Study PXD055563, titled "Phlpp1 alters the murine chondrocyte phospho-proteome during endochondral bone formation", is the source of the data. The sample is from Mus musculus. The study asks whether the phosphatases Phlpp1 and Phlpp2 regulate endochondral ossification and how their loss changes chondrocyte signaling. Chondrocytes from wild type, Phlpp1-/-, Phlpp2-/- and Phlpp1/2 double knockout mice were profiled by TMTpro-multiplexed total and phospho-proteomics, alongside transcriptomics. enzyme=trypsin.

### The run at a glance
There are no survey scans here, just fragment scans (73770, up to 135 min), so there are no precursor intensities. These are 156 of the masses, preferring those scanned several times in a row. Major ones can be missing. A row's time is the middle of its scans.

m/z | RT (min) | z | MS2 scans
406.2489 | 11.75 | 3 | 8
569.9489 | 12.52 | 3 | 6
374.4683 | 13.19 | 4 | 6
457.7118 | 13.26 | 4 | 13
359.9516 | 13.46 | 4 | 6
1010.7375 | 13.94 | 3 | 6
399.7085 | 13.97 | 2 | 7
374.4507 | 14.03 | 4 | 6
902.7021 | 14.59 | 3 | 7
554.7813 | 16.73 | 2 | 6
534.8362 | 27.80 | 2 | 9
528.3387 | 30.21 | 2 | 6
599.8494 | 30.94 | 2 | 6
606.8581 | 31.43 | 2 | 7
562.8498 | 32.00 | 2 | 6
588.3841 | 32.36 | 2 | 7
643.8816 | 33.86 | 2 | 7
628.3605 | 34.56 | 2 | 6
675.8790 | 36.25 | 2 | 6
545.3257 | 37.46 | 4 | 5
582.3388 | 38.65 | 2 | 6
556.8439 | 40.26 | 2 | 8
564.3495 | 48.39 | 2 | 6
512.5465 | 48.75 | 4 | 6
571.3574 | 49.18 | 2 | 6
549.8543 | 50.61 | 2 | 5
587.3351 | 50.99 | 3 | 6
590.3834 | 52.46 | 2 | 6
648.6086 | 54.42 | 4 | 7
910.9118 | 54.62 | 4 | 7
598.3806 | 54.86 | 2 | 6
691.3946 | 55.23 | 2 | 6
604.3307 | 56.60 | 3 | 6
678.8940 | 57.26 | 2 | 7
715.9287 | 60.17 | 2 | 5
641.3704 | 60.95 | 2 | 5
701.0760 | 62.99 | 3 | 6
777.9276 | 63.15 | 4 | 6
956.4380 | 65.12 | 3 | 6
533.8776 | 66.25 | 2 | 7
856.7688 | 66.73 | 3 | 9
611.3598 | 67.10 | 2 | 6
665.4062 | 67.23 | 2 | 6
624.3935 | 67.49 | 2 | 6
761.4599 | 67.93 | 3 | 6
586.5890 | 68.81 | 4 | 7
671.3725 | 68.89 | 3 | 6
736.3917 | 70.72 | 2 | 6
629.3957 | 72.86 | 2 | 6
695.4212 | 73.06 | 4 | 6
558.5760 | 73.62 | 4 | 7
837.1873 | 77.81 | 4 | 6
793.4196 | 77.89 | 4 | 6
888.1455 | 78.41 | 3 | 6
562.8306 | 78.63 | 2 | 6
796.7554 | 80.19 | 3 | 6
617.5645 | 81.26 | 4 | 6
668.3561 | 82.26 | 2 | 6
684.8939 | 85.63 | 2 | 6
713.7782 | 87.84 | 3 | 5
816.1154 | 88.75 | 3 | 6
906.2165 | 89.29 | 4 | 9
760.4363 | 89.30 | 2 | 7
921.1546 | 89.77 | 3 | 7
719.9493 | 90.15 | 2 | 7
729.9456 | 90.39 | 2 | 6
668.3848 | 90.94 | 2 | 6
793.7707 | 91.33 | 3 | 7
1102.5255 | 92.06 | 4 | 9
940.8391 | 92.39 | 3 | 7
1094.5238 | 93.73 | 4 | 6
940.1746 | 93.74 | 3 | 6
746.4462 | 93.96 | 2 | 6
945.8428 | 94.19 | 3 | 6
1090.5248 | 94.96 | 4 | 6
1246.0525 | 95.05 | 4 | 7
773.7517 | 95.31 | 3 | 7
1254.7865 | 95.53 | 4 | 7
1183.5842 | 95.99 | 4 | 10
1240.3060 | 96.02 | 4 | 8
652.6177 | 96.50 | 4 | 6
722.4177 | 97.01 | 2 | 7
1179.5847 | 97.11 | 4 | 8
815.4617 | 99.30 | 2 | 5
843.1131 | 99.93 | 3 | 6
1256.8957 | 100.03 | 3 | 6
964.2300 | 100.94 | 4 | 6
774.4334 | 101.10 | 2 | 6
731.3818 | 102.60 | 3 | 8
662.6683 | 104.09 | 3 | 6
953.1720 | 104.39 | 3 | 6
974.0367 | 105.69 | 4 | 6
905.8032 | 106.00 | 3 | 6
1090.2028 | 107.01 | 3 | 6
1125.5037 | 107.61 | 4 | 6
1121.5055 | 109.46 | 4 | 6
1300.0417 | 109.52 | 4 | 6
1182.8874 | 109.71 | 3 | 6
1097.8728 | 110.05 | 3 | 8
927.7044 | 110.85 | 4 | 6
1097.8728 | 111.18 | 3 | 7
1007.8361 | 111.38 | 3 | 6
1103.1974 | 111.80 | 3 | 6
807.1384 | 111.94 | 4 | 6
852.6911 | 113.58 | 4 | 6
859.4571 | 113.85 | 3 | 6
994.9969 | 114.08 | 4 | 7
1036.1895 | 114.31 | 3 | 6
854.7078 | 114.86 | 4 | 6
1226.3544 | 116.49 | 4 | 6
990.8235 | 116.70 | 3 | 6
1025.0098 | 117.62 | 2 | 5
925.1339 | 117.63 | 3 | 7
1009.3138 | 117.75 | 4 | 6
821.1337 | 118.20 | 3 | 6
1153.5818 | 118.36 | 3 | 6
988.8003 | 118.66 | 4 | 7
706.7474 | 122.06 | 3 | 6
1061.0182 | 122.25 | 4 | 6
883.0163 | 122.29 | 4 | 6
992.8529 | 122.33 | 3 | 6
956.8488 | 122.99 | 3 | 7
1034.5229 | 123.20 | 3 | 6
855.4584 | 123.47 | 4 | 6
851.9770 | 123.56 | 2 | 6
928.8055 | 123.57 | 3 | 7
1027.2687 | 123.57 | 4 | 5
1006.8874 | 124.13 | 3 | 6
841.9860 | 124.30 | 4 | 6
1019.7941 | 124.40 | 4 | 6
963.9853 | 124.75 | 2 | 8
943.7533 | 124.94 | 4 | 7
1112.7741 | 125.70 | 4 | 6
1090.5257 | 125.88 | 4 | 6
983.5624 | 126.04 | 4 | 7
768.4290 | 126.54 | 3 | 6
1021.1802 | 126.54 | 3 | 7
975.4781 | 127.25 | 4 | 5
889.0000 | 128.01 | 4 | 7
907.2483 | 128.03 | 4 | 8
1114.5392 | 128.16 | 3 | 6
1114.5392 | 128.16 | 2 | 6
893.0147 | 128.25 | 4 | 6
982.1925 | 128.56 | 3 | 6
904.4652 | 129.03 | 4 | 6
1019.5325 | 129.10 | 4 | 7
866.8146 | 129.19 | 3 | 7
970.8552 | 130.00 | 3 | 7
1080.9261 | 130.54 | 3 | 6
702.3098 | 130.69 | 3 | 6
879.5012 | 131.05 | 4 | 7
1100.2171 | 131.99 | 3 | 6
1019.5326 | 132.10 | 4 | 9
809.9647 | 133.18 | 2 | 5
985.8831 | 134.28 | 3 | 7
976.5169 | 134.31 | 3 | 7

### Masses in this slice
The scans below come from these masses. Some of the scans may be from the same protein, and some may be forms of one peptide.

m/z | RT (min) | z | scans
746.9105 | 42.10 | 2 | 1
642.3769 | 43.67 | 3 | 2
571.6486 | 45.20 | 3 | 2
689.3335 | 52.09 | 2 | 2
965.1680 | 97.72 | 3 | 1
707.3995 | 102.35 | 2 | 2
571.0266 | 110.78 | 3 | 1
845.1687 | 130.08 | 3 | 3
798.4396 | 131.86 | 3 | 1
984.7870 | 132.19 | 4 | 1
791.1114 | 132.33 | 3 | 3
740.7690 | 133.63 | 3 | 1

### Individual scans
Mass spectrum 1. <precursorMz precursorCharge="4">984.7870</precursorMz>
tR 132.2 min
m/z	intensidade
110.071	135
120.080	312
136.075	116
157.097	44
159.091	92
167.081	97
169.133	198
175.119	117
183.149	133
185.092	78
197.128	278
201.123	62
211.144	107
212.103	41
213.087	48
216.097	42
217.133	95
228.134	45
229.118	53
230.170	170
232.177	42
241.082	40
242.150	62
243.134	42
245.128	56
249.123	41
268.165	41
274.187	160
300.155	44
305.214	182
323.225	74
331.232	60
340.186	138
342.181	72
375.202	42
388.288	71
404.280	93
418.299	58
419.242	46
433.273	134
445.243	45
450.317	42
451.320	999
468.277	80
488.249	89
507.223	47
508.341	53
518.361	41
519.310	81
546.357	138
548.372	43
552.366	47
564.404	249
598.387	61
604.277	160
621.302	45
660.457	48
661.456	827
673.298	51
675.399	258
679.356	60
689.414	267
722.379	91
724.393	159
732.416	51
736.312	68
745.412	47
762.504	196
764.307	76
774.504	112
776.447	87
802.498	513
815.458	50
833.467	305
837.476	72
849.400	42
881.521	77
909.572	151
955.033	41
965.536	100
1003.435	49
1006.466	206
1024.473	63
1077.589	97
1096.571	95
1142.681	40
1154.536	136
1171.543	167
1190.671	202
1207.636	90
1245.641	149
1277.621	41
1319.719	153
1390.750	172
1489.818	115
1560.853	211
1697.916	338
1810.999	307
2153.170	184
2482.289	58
Peak annotations: 451.320 = y1, 661.456 = y3, 1697.916 = b13, 120.080 = immonium F, 1810.999 = b14, 833.467 = b5, 197.128 = PV internal, 675.399 = b3, 564.404 = y2, 1560.853 = b12, 1190.671 = b8, 169.133 = PV-CO internal, 762.504 = y4, 305.214 = cleaved tag, 1390.750 = b10, 604.277 = PPFFD internal, 1319.719 = b9, 909.572 = y5, 546.357 = b2, 110.071 = immonium H, 433.273 = b1, 183.149 = LP-CO internal, 1489.818 = b11, 211.144 = LP internal, 167.081 = SP-H2O internal, 1077.589 = b7, 217.133 = PF-CO internal, 1207.636 = b19 2+, 776.447 = b4, 185.092 = SP internal, 764.307 = PPFFDC[Carbamidomethyl] internal, 342.181 = PPF internal, 242.150 = AVA internal, 331.232 = y3 2+, 245.128 = PF internal, 815.458 = b5-H2O, 507.223 = PFFD internal, 419.242 = AHLP internal, 445.243 = PVFT internal, 300.155 = EAV internal, 157.097 = SP-CO internal, 243.134 = IE internal, 249.123 = FT internal, 518.361 = a2
Plausible peptides: {"[TMTpro]-QIETGPFLEAVAHLPPFFDC[Carbamidomethyl]LGSPVFTPIK[TMTpro]": "99%"}

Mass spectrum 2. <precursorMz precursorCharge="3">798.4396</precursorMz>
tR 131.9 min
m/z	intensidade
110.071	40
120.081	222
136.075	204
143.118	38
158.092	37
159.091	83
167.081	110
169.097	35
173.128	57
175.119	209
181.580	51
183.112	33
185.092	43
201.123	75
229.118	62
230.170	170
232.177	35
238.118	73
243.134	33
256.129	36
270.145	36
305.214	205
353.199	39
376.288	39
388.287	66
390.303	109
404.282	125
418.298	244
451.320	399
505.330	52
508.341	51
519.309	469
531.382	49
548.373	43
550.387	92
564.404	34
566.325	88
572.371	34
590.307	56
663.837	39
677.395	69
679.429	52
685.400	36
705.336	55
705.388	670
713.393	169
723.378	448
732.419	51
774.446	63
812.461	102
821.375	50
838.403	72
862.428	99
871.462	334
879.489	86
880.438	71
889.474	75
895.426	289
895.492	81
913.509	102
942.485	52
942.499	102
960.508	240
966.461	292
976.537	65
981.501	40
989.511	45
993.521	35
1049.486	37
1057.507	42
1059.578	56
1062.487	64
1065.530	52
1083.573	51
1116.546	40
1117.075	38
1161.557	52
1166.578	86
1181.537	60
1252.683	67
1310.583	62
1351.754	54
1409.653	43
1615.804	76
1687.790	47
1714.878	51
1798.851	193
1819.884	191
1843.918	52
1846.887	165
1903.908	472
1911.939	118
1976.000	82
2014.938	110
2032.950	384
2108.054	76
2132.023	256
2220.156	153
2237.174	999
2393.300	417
Peak annotations: -
Plausible peptides: unassigned

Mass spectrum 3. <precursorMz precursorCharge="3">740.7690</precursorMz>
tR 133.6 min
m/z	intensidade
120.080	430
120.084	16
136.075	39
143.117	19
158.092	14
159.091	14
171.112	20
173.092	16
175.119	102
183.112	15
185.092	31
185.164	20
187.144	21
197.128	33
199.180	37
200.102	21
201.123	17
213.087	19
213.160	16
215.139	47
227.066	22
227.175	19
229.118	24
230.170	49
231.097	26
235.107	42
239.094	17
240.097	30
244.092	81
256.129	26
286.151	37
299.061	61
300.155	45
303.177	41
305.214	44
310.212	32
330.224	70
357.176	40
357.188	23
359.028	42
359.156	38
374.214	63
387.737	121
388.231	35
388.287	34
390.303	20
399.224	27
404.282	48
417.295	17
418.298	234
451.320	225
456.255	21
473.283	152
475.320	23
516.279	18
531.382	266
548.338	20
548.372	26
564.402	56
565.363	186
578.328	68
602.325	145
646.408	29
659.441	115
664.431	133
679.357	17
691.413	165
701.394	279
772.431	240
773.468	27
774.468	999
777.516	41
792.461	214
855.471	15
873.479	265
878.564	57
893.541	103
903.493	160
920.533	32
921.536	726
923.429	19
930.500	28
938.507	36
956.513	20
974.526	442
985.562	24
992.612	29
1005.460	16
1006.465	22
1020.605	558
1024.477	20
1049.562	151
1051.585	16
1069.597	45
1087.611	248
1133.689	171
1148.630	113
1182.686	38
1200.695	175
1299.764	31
Peak annotations: 774.468 = b4, 921.536 = b5, 1020.605 = b6, 974.526 = y9, 120.080 = immonium F, 701.394 = y6, 531.382 = b2, 873.479 = y8, 1087.611 = y10, 772.431 = y7, 418.298 = b1, 1200.695 = y11, 1133.689 = b7, 473.283 = y4, 602.325 = y5, 659.441 = b3, 893.541 = a5, 175.119 = y1, 244.092 = QD internal, 374.214 = y3, 215.139 = LT internal, 300.155 = AVE internal, 1069.597 = y10-H2O, 305.214 = cleaved tag, 303.177 = y2, 357.176 = IQD internal, 1182.686 = y11-H2O, 286.151 = y2-NH3, 199.180 = LL-CO internal, 197.128 = LT-H2O internal, 1299.764 = y12, 992.612 = a6, 399.224 = AVEV internal, 229.118 = VE internal, 357.188 = y3-NH3, 456.255 = y4-NH3, 187.144 = LT-CO internal, 200.102 = AQ internal, 390.303 = a1, 185.164 = VL-CO internal, 956.513 = y9-H2O, 171.112 = AV internal, 143.117 = AV-CO internal, 227.175 = LL internal, 201.123 = VE-CO internal, 213.160 = VL internal, 173.092 = TA internal, 855.471 = y8-H2O, 158.092 = y1-NH3
Plausible peptides: {"[TMTpro]-LIQDFVLLTTAVEVAQR": "99%"}

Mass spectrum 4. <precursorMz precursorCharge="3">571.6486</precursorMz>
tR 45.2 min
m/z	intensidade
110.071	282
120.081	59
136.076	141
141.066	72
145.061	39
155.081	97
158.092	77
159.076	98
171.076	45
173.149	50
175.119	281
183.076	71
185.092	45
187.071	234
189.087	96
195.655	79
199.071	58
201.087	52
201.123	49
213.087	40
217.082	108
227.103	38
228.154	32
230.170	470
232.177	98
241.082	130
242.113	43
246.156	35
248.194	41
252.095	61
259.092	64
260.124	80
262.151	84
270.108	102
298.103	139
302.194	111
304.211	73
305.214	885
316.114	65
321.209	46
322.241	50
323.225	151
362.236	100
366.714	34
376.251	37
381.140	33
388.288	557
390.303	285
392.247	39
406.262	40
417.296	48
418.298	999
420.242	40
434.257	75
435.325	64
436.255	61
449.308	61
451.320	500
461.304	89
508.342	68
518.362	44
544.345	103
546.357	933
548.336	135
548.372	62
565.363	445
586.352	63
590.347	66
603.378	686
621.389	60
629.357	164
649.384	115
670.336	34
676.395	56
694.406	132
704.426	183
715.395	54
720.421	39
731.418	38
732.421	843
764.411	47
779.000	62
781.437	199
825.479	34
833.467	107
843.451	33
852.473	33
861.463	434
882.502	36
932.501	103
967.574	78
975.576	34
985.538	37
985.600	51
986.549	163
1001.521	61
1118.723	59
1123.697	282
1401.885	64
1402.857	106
Peak annotations: 418.298 = b1, 546.357 = b2, 305.214 = cleaved tag, 732.421 = b4, 603.378 = b3, 565.363 = y2, 861.463 = b5, 390.303 = a1, 781.437 = y4, 704.426 = a4, 298.103 = GEE-H2O internal, 548.336 = y2-NH3, 694.406 = y3, 649.384 = SEK[TMTpro] internal, 833.467 = a5, 932.501 = b6, 316.114 = GEE internal, 586.352 = b3-NH3, 1001.521 = b7-H2O, 676.395 = y3-H2O, 715.395 = b4-NH3, 764.411 = y4-NH3, 518.362 = a2, 720.421 = ASEK[TMTpro] internal, 843.451 = b5-H2O, 852.473 = y5
Plausible peptides: {"[TMTpro]-IQGEEASEK[TMTpro]N": "99%"}

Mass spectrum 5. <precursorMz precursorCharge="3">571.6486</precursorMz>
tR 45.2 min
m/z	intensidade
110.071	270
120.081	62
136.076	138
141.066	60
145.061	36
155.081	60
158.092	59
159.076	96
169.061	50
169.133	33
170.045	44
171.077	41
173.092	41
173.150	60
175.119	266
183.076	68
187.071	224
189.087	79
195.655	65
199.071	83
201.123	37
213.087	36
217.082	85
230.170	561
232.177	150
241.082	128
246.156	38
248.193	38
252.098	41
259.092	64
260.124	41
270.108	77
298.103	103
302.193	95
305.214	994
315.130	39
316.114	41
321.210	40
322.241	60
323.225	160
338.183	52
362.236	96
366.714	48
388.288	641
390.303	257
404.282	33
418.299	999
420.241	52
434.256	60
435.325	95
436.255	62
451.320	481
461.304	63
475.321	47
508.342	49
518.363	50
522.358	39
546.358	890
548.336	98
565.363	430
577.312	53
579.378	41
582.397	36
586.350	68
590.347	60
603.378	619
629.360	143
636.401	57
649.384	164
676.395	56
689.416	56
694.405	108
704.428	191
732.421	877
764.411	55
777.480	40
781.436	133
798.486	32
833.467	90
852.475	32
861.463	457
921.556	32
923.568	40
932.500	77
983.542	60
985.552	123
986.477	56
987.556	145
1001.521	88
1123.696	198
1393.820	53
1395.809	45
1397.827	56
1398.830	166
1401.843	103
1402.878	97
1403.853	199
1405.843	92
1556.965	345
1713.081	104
Same precursor as scan 4 and at about the same time. Shared peaks include that scan's b3, b4, b5, b6, y2, y3, y4 and y5.
Peak annotations: 418.299 = b1, 305.214 = cleaved tag, 546.358 = b2, 732.421 = b4, 603.378 = b3, 861.463 = b5, 565.363 = y2, 390.303 = a1, 704.428 = a4, 649.384 = SEK[TMTpro] internal, 781.436 = y4, 694.405 = y3, 298.103 = GEE-H2O internal, 548.336 = y2-NH3, 833.467 = a5, 1001.521 = b7-H2O, 932.500 = b6, 586.350 = b3-NH3, 676.395 = y3-H2O, 764.411 = y4-NH3, 518.363 = a2, 316.114 = GEE internal, 315.130 = QGE internal, 852.475 = y5
Plausible peptides: {"[TMTpro]-IQGEEASEK[TMTpro]N": "99%"}

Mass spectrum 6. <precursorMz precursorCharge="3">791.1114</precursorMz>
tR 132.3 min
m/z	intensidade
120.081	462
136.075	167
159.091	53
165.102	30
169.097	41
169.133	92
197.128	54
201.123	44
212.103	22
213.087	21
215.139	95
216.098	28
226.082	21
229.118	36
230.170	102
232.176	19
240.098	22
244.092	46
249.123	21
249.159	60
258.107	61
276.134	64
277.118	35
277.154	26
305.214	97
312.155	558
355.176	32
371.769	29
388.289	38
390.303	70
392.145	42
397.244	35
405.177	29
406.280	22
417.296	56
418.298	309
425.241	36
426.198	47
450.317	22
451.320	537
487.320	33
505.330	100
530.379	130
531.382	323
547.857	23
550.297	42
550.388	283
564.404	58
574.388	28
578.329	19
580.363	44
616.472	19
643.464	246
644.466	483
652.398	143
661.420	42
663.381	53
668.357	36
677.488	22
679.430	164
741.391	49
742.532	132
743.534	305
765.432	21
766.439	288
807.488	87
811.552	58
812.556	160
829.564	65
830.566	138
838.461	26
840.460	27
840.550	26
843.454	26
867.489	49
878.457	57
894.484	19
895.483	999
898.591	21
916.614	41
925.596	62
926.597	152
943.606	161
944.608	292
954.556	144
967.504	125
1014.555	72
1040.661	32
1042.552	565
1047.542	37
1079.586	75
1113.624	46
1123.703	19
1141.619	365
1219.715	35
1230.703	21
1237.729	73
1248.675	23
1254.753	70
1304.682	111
Peak annotations: 895.483 = b5, 1042.552 = b6, 451.320 = y1, 120.081 = immonium F, 1141.619 = b7, 418.298 = b1, 766.439 = b4, 550.388 = y2, 136.075 = immonium Y, 679.430 = y3, 954.556 = y5, 652.398 = b3, 1304.682 = b8, 505.330 = b2, 305.214 = cleaved tag, 807.488 = y4, 1014.555 = a6, 390.303 = a1, 276.134 = FQ internal, 258.107 = QE internal, 249.159 = YI-CO internal, 878.457 = b5-NH3, 867.489 = a5, 1113.624 = a7, 244.092 = NE internal, 201.123 = EV-CO internal, 661.420 = y3-H2O, 229.118 = EV internal, 277.118 = EF internal, 487.320 = b2-H2O, 405.177 = FQE internal, 216.098 = NE-CO internal, 277.154 = YI internal, 240.098 = QE-H2O internal, 249.123 = EF-CO internal, 1230.703 = y7, 226.082 = NE-H2O internal
Plausible peptides: {"[TMTpro]-ISFNEFVYIFQEVK[TMTpro]": "99%"}

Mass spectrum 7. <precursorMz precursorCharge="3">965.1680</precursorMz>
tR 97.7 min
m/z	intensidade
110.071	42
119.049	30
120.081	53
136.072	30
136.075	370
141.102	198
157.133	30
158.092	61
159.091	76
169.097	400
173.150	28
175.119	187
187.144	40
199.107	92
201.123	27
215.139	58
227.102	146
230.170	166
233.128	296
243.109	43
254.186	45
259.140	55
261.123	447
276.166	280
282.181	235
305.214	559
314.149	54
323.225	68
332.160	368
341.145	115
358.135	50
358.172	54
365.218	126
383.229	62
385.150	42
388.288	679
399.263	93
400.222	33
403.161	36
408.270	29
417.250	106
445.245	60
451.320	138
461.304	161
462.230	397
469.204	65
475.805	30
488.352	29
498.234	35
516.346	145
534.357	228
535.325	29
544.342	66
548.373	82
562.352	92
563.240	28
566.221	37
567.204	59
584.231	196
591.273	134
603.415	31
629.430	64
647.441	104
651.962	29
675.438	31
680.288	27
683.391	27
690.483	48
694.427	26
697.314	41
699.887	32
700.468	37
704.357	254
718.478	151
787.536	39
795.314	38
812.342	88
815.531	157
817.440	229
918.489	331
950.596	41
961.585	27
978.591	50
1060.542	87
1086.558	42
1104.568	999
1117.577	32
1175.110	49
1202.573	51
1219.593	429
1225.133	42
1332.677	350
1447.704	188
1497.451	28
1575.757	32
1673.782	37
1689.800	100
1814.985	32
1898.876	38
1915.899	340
Peak annotations: 1104.568 = y9, 305.214 = cleaved tag, 261.123 = b2, 1219.593 = y10, 169.097 = PA internal, 462.230 = y4, 136.075 = immonium Y, 332.160 = b3, 1332.677 = y11, 1915.899 = y16, 918.489 = y8, 233.128 = a2, 276.166 = y2, 704.357 = y6, 282.181 = PAL internal, 817.440 = y7, 534.357 = TK[TMTpro] internal, 141.102 = PA-CO internal, 584.231 = PENQD internal, 1447.704 = y12, 175.119 = y1, 815.531 = PALTK[TMTpro] internal, 718.478 = ALTK[TMTpro] internal, 227.102 = PE internal, 516.346 = TK[TMTpro]-H2O internal, 591.273 = y5, 341.145 = PEN internal, 417.250 = a4, 647.441 = LTK[TMTpro] internal, 1689.800 = y14, 199.107 = PE-CO internal, 159.091 = immonium W, 469.204 = PENQ internal, 629.430 = LTK[TMTpro]-H2O internal, 383.229 = PALT internal, 158.092 = y1-NH3, 445.245 = b4, 215.139 = LT internal, 259.140 = y2-NH3, 314.149 = b3-H2O, 1202.573 = y10-NH3, 358.135 = NQD internal, 978.591 = b6, 243.109 = NQ internal, 385.150 = DWT-H2O internal, 1225.133 = y18 2+, 1086.558 = y9-H2O, 697.314 = PENQDI internal, 950.596 = a6, 187.144 = LT-CO internal, 1898.876 = y16-NH3, 403.161 = DWT internal, 400.222 = y7-H2O 2+, 1575.757 = y13
Plausible peptides: {"YPALTK[TMTpro]PENQDIDWTLLEGETR": "99%"}

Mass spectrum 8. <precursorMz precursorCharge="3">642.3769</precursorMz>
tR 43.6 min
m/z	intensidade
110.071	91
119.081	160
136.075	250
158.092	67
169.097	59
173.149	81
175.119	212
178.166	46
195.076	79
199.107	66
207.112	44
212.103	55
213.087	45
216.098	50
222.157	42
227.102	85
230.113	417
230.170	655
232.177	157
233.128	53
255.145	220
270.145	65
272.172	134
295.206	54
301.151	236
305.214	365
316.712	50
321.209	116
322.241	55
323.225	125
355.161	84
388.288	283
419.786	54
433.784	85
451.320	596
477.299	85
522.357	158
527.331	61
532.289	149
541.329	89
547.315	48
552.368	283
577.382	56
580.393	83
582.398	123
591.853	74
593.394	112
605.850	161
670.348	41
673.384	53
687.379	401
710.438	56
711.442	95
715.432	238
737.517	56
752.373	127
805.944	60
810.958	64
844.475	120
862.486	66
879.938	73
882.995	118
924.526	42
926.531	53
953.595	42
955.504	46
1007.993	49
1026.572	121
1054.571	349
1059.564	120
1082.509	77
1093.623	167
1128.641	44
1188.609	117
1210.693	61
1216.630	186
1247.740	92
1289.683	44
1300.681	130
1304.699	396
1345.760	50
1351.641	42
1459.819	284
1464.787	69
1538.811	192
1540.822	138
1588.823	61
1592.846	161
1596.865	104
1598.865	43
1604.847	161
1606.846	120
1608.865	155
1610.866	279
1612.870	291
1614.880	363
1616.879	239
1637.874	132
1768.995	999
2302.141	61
Peak annotations: 451.320 = y1, 687.379 = b6 2+, 305.214 = cleaved tag, 552.368 = y2, 136.075 = immonium Y, 715.432 = y3, 605.850 = b5 2+, 844.475 = y4, 1059.564 = y6, 1188.609 = y7, 541.329 = b4 2+, 433.784 = b2 2+, 477.299 = b3 2+, 1210.693 = b5, 737.517 = b1, 955.504 = y5-NH3, 953.595 = b3
Plausible peptides: {"[TMTpro]-K[TMTpro]ESQEYTK[TMTpro]": "99%"}

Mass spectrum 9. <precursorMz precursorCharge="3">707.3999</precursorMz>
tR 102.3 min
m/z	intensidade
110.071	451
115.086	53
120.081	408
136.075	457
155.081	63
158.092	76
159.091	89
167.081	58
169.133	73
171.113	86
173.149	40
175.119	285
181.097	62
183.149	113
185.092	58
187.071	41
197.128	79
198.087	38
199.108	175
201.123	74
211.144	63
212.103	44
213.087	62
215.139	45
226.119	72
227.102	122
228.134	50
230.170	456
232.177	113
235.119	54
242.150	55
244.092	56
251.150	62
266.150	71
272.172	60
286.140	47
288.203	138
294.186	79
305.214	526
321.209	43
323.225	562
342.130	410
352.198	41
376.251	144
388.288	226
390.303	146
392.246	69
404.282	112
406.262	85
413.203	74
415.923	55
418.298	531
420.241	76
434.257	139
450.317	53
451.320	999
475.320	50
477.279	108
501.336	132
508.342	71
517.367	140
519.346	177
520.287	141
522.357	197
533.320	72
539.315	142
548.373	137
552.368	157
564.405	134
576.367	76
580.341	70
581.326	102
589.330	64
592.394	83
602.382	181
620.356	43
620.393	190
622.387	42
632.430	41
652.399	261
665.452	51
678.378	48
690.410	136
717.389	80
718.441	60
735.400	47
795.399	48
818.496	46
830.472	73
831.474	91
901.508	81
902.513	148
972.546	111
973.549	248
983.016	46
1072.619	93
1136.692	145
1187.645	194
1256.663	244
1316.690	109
Peak annotations: -
Plausible peptides: no confident match

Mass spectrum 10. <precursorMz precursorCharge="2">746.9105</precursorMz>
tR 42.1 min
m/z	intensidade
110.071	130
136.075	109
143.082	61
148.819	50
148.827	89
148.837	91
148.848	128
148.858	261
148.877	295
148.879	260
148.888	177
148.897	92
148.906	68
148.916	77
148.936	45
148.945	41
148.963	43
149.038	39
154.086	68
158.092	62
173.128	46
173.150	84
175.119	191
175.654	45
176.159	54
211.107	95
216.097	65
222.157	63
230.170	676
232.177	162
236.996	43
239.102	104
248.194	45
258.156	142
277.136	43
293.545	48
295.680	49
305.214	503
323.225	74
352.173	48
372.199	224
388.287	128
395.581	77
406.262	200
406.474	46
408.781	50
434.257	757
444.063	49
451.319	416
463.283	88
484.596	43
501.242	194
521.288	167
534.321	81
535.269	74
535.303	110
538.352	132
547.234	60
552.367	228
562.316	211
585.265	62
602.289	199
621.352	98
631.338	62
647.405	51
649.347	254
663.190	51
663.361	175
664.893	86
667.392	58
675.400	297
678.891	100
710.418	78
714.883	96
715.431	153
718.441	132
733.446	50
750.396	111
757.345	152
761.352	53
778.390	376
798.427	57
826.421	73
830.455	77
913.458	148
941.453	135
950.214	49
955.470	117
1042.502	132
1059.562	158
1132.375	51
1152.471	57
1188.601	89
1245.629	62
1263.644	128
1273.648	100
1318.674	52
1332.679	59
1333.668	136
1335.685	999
Against scan 8, the neutral mass is about 432.30 Da lighter. Shared peaks include that scan's y1, y2, y3 and y6. Moved by the same mass: that scan's b3 to 521.288 (b2 here), b5 to 778.390 (b4 here).
Peak annotations: 434.257 = b1, 305.214 = cleaved tag, 451.319 = y1, 778.390 = b4, 649.347 = b3, 552.367 = y2, 406.262 = a1, 521.288 = b2, 1059.562 = y6, 715.431 = y3, 913.458 = a5, 941.453 = b5, 1042.502 = b6, 750.396 = a4, 136.075 = immonium Y, 621.352 = a3, 631.338 = b3-H2O
Plausible peptides: {"[TMTpro]-ESQEYTK[TMTpro]": "99%"}

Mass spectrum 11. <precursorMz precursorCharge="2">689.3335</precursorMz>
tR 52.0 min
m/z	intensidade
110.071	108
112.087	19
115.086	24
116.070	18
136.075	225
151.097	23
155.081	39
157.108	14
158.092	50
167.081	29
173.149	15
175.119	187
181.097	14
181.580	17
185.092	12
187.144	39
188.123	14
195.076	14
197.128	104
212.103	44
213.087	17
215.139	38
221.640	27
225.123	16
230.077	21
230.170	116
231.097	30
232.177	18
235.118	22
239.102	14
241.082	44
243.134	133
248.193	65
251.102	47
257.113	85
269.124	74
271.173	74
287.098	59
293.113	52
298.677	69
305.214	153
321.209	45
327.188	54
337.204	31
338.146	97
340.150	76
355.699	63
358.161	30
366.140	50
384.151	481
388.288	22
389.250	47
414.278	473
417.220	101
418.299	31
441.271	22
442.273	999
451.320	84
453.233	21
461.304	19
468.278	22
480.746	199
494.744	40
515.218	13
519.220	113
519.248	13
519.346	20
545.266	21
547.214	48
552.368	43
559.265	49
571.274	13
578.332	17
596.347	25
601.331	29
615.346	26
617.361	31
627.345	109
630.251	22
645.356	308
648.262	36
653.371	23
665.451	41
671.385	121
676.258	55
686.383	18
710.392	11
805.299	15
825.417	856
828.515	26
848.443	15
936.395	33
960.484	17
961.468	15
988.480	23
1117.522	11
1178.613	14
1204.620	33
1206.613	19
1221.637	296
Peak annotations: 442.273 = b1, 825.417 = b6, 384.151 = PGGGD internal, 414.278 = a1, 136.075 = immonium Y, 305.214 = cleaved tag, 243.134 = y2-H2O, 110.071 = immonium H, 269.124 = PGGG internal, 355.699 = b5 2+, 287.098 = GGGD internal, 559.265 = b8 2+, 547.214 = PGGGDY internal, 212.103 = PGG internal, 494.744 = b7 2+, 936.395 = y9, 596.347 = b3, 653.371 = b4, 988.480 = b7, 230.077 = GGD internal, 578.332 = b3-H2O, 960.484 = a7, 1117.522 = b8, 710.392 = b5
Plausible peptides: {"[TMTpro]-HPGGGDYEEL": "98%"}

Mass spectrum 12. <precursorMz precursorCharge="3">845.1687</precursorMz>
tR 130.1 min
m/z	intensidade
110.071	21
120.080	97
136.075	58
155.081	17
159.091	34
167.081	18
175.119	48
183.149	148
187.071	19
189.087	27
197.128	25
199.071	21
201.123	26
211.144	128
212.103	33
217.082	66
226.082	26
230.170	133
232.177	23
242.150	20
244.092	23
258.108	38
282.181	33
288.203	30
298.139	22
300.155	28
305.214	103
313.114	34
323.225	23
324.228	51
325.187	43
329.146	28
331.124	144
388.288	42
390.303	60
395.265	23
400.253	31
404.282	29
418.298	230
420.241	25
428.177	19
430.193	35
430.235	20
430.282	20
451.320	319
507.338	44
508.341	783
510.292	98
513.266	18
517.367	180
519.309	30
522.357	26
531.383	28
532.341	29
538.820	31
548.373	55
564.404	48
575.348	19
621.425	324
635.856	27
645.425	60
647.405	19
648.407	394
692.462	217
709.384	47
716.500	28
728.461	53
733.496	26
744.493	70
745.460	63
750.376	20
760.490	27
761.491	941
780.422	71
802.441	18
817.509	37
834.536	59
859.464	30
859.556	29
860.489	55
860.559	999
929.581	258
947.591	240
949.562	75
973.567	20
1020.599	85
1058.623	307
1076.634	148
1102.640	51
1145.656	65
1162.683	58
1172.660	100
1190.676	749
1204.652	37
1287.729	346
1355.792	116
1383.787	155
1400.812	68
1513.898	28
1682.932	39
Peak annotations: 860.559 = b5, 761.491 = b4, 508.341 = y2, 1190.676 = b8, 648.407 = b3, 1287.729 = b9, 621.425 = y3, 451.320 = y1, 929.581 = b6-H2O, 947.591 = b6, 418.298 = b1, 692.462 = y4, 517.367 = b2, 1383.787 = b10-NH3, 183.149 = PL-CO internal, 1076.634 = b7, 331.124 = SEN internal, 211.144 = PL internal, 305.214 = cleaved tag, 1172.660 = b8-H2O, 510.292 = PLLAD internal, 1020.599 = y8, 949.562 = y7, 1400.812 = b10, 217.082 = SE internal, 390.303 = a1, 834.536 = y6, 1162.683 = a8, 324.228 = PLL internal, 325.187 = NPL internal, 1682.932 = b13-NH3, 258.108 = ADA internal, 817.509 = y6-NH3, 430.193 = VSEN internal, 313.114 = SEN-H2O internal, 212.103 = NP internal, 1513.898 = b11, 300.155 = LAD internal, 329.146 = ADAA internal, 189.087 = SE-CO internal, 733.496 = a4, 226.082 = EN-H2O internal, 244.092 = EN internal, 395.265 = PLLA internal, 199.071 = SE-H2O internal, 242.150 = ALG internal, 428.177 = SENP internal, 187.071 = AD internal
Plausible peptides: {"[TMTpro]-IVMLVSENPLLADAAALGK[TMTpro]": "99%"}

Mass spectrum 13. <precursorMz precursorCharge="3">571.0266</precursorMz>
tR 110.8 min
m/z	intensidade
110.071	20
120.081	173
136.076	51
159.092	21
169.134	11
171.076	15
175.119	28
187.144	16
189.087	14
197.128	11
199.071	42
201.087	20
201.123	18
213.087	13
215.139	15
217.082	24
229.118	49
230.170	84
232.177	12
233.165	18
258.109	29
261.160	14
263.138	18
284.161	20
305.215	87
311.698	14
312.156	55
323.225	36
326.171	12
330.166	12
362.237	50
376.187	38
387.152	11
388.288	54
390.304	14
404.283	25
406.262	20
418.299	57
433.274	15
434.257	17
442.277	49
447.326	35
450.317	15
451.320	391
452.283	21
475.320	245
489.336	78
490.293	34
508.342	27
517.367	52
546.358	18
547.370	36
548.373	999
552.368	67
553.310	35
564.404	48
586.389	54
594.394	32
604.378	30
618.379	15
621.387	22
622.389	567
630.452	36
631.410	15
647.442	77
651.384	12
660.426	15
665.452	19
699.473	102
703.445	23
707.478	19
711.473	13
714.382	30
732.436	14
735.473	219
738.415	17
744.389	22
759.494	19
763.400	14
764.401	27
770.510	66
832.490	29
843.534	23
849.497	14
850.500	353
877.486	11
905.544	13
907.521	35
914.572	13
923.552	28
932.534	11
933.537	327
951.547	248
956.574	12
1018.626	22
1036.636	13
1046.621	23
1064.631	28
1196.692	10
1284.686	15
Peak annotations: 548.373 = y2, 622.389 = b3, 451.320 = y1, 850.500 = b5, 933.537 = b6-H2O, 951.547 = b6, 475.320 = b2, 735.473 = b4, 120.081 = immonium F, 305.215 = cleaved tag, 647.442 = y3, 312.156 = LDT-H2O internal, 362.237 = b1, 229.118 = LD internal, 199.071 = DT-H2O internal, 376.187 = FLD internal, 447.326 = a2, 594.394 = a3, 604.378 = b3-H2O, 832.490 = b5-H2O, 1064.631 = b7, 923.552 = a6, 217.082 = DT internal, 1046.621 = b7-H2O, 707.478 = a4, 233.165 = IF-CO internal, 201.123 = LD-CO internal, 187.144 = TI-CO internal, 215.139 = TI internal, 189.087 = DT-CO internal, 261.160 = IF internal, 1036.636 = a7, 330.166 = LDT internal, 169.134 = VP-CO internal, 197.128 = VP internal
Plausible peptides: {"[TMTpro]-GIFLDTIVPK[TMTpro]": "99%"}

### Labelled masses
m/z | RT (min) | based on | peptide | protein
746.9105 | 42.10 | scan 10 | [TMTpro]-ESQEYTK[TMTpro] | Phax
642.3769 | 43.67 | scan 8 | [TMTpro]-K[TMTpro]ESQEYTK[TMTpro] | Phax
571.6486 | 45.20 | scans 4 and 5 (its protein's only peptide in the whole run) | [TMTpro]-IQGEEASEK[TMTpro]N | Mcub (rests on one peptide)
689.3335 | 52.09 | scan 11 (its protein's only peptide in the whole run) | [TMTpro]-HPGGGDYEEL | Rabl6 (rests on one peptide)
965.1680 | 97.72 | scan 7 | YPALTK[TMTpro]PENQDIDWTLLEGETR | Pls3
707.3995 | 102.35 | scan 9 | unassigned | -
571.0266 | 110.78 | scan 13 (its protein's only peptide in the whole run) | [TMTpro]-GIFLDTIVPK[TMTpro] | Bmp1 (rests on one peptide)
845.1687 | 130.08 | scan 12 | [TMTpro]-IVMLVSENPLLADAAALGK[TMTpro] | Ankmy2
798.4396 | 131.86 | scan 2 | unassigned | -
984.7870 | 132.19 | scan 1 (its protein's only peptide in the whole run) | [TMTpro]-QIETGPFLEAVAHLPPFFDC[Carbamidomethyl]LGSPVFTPIK[TMTpro] | Gltp (rests on one peptide)
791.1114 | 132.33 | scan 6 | [TMTpro]-ISFNEFVYIFQEVK[TMTpro] | Pls3
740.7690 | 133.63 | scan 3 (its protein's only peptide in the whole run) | [TMTpro]-LIQDFVLLTTAVEVAQR | Sh3bp4 (rests on one peptide)

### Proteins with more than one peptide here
- Scans 6 and 7: 2 peptides of Plastin-3 (Pls3, Q99K51). These scans cover residues 72-85 and 377-398 of its 630 residues.
- Scans 8 and 10: 2 peptides of Phosphorylated adapter RNA export protein (Phax, Q9JJT9). These scans cover residues 153-160 of its 385 residues.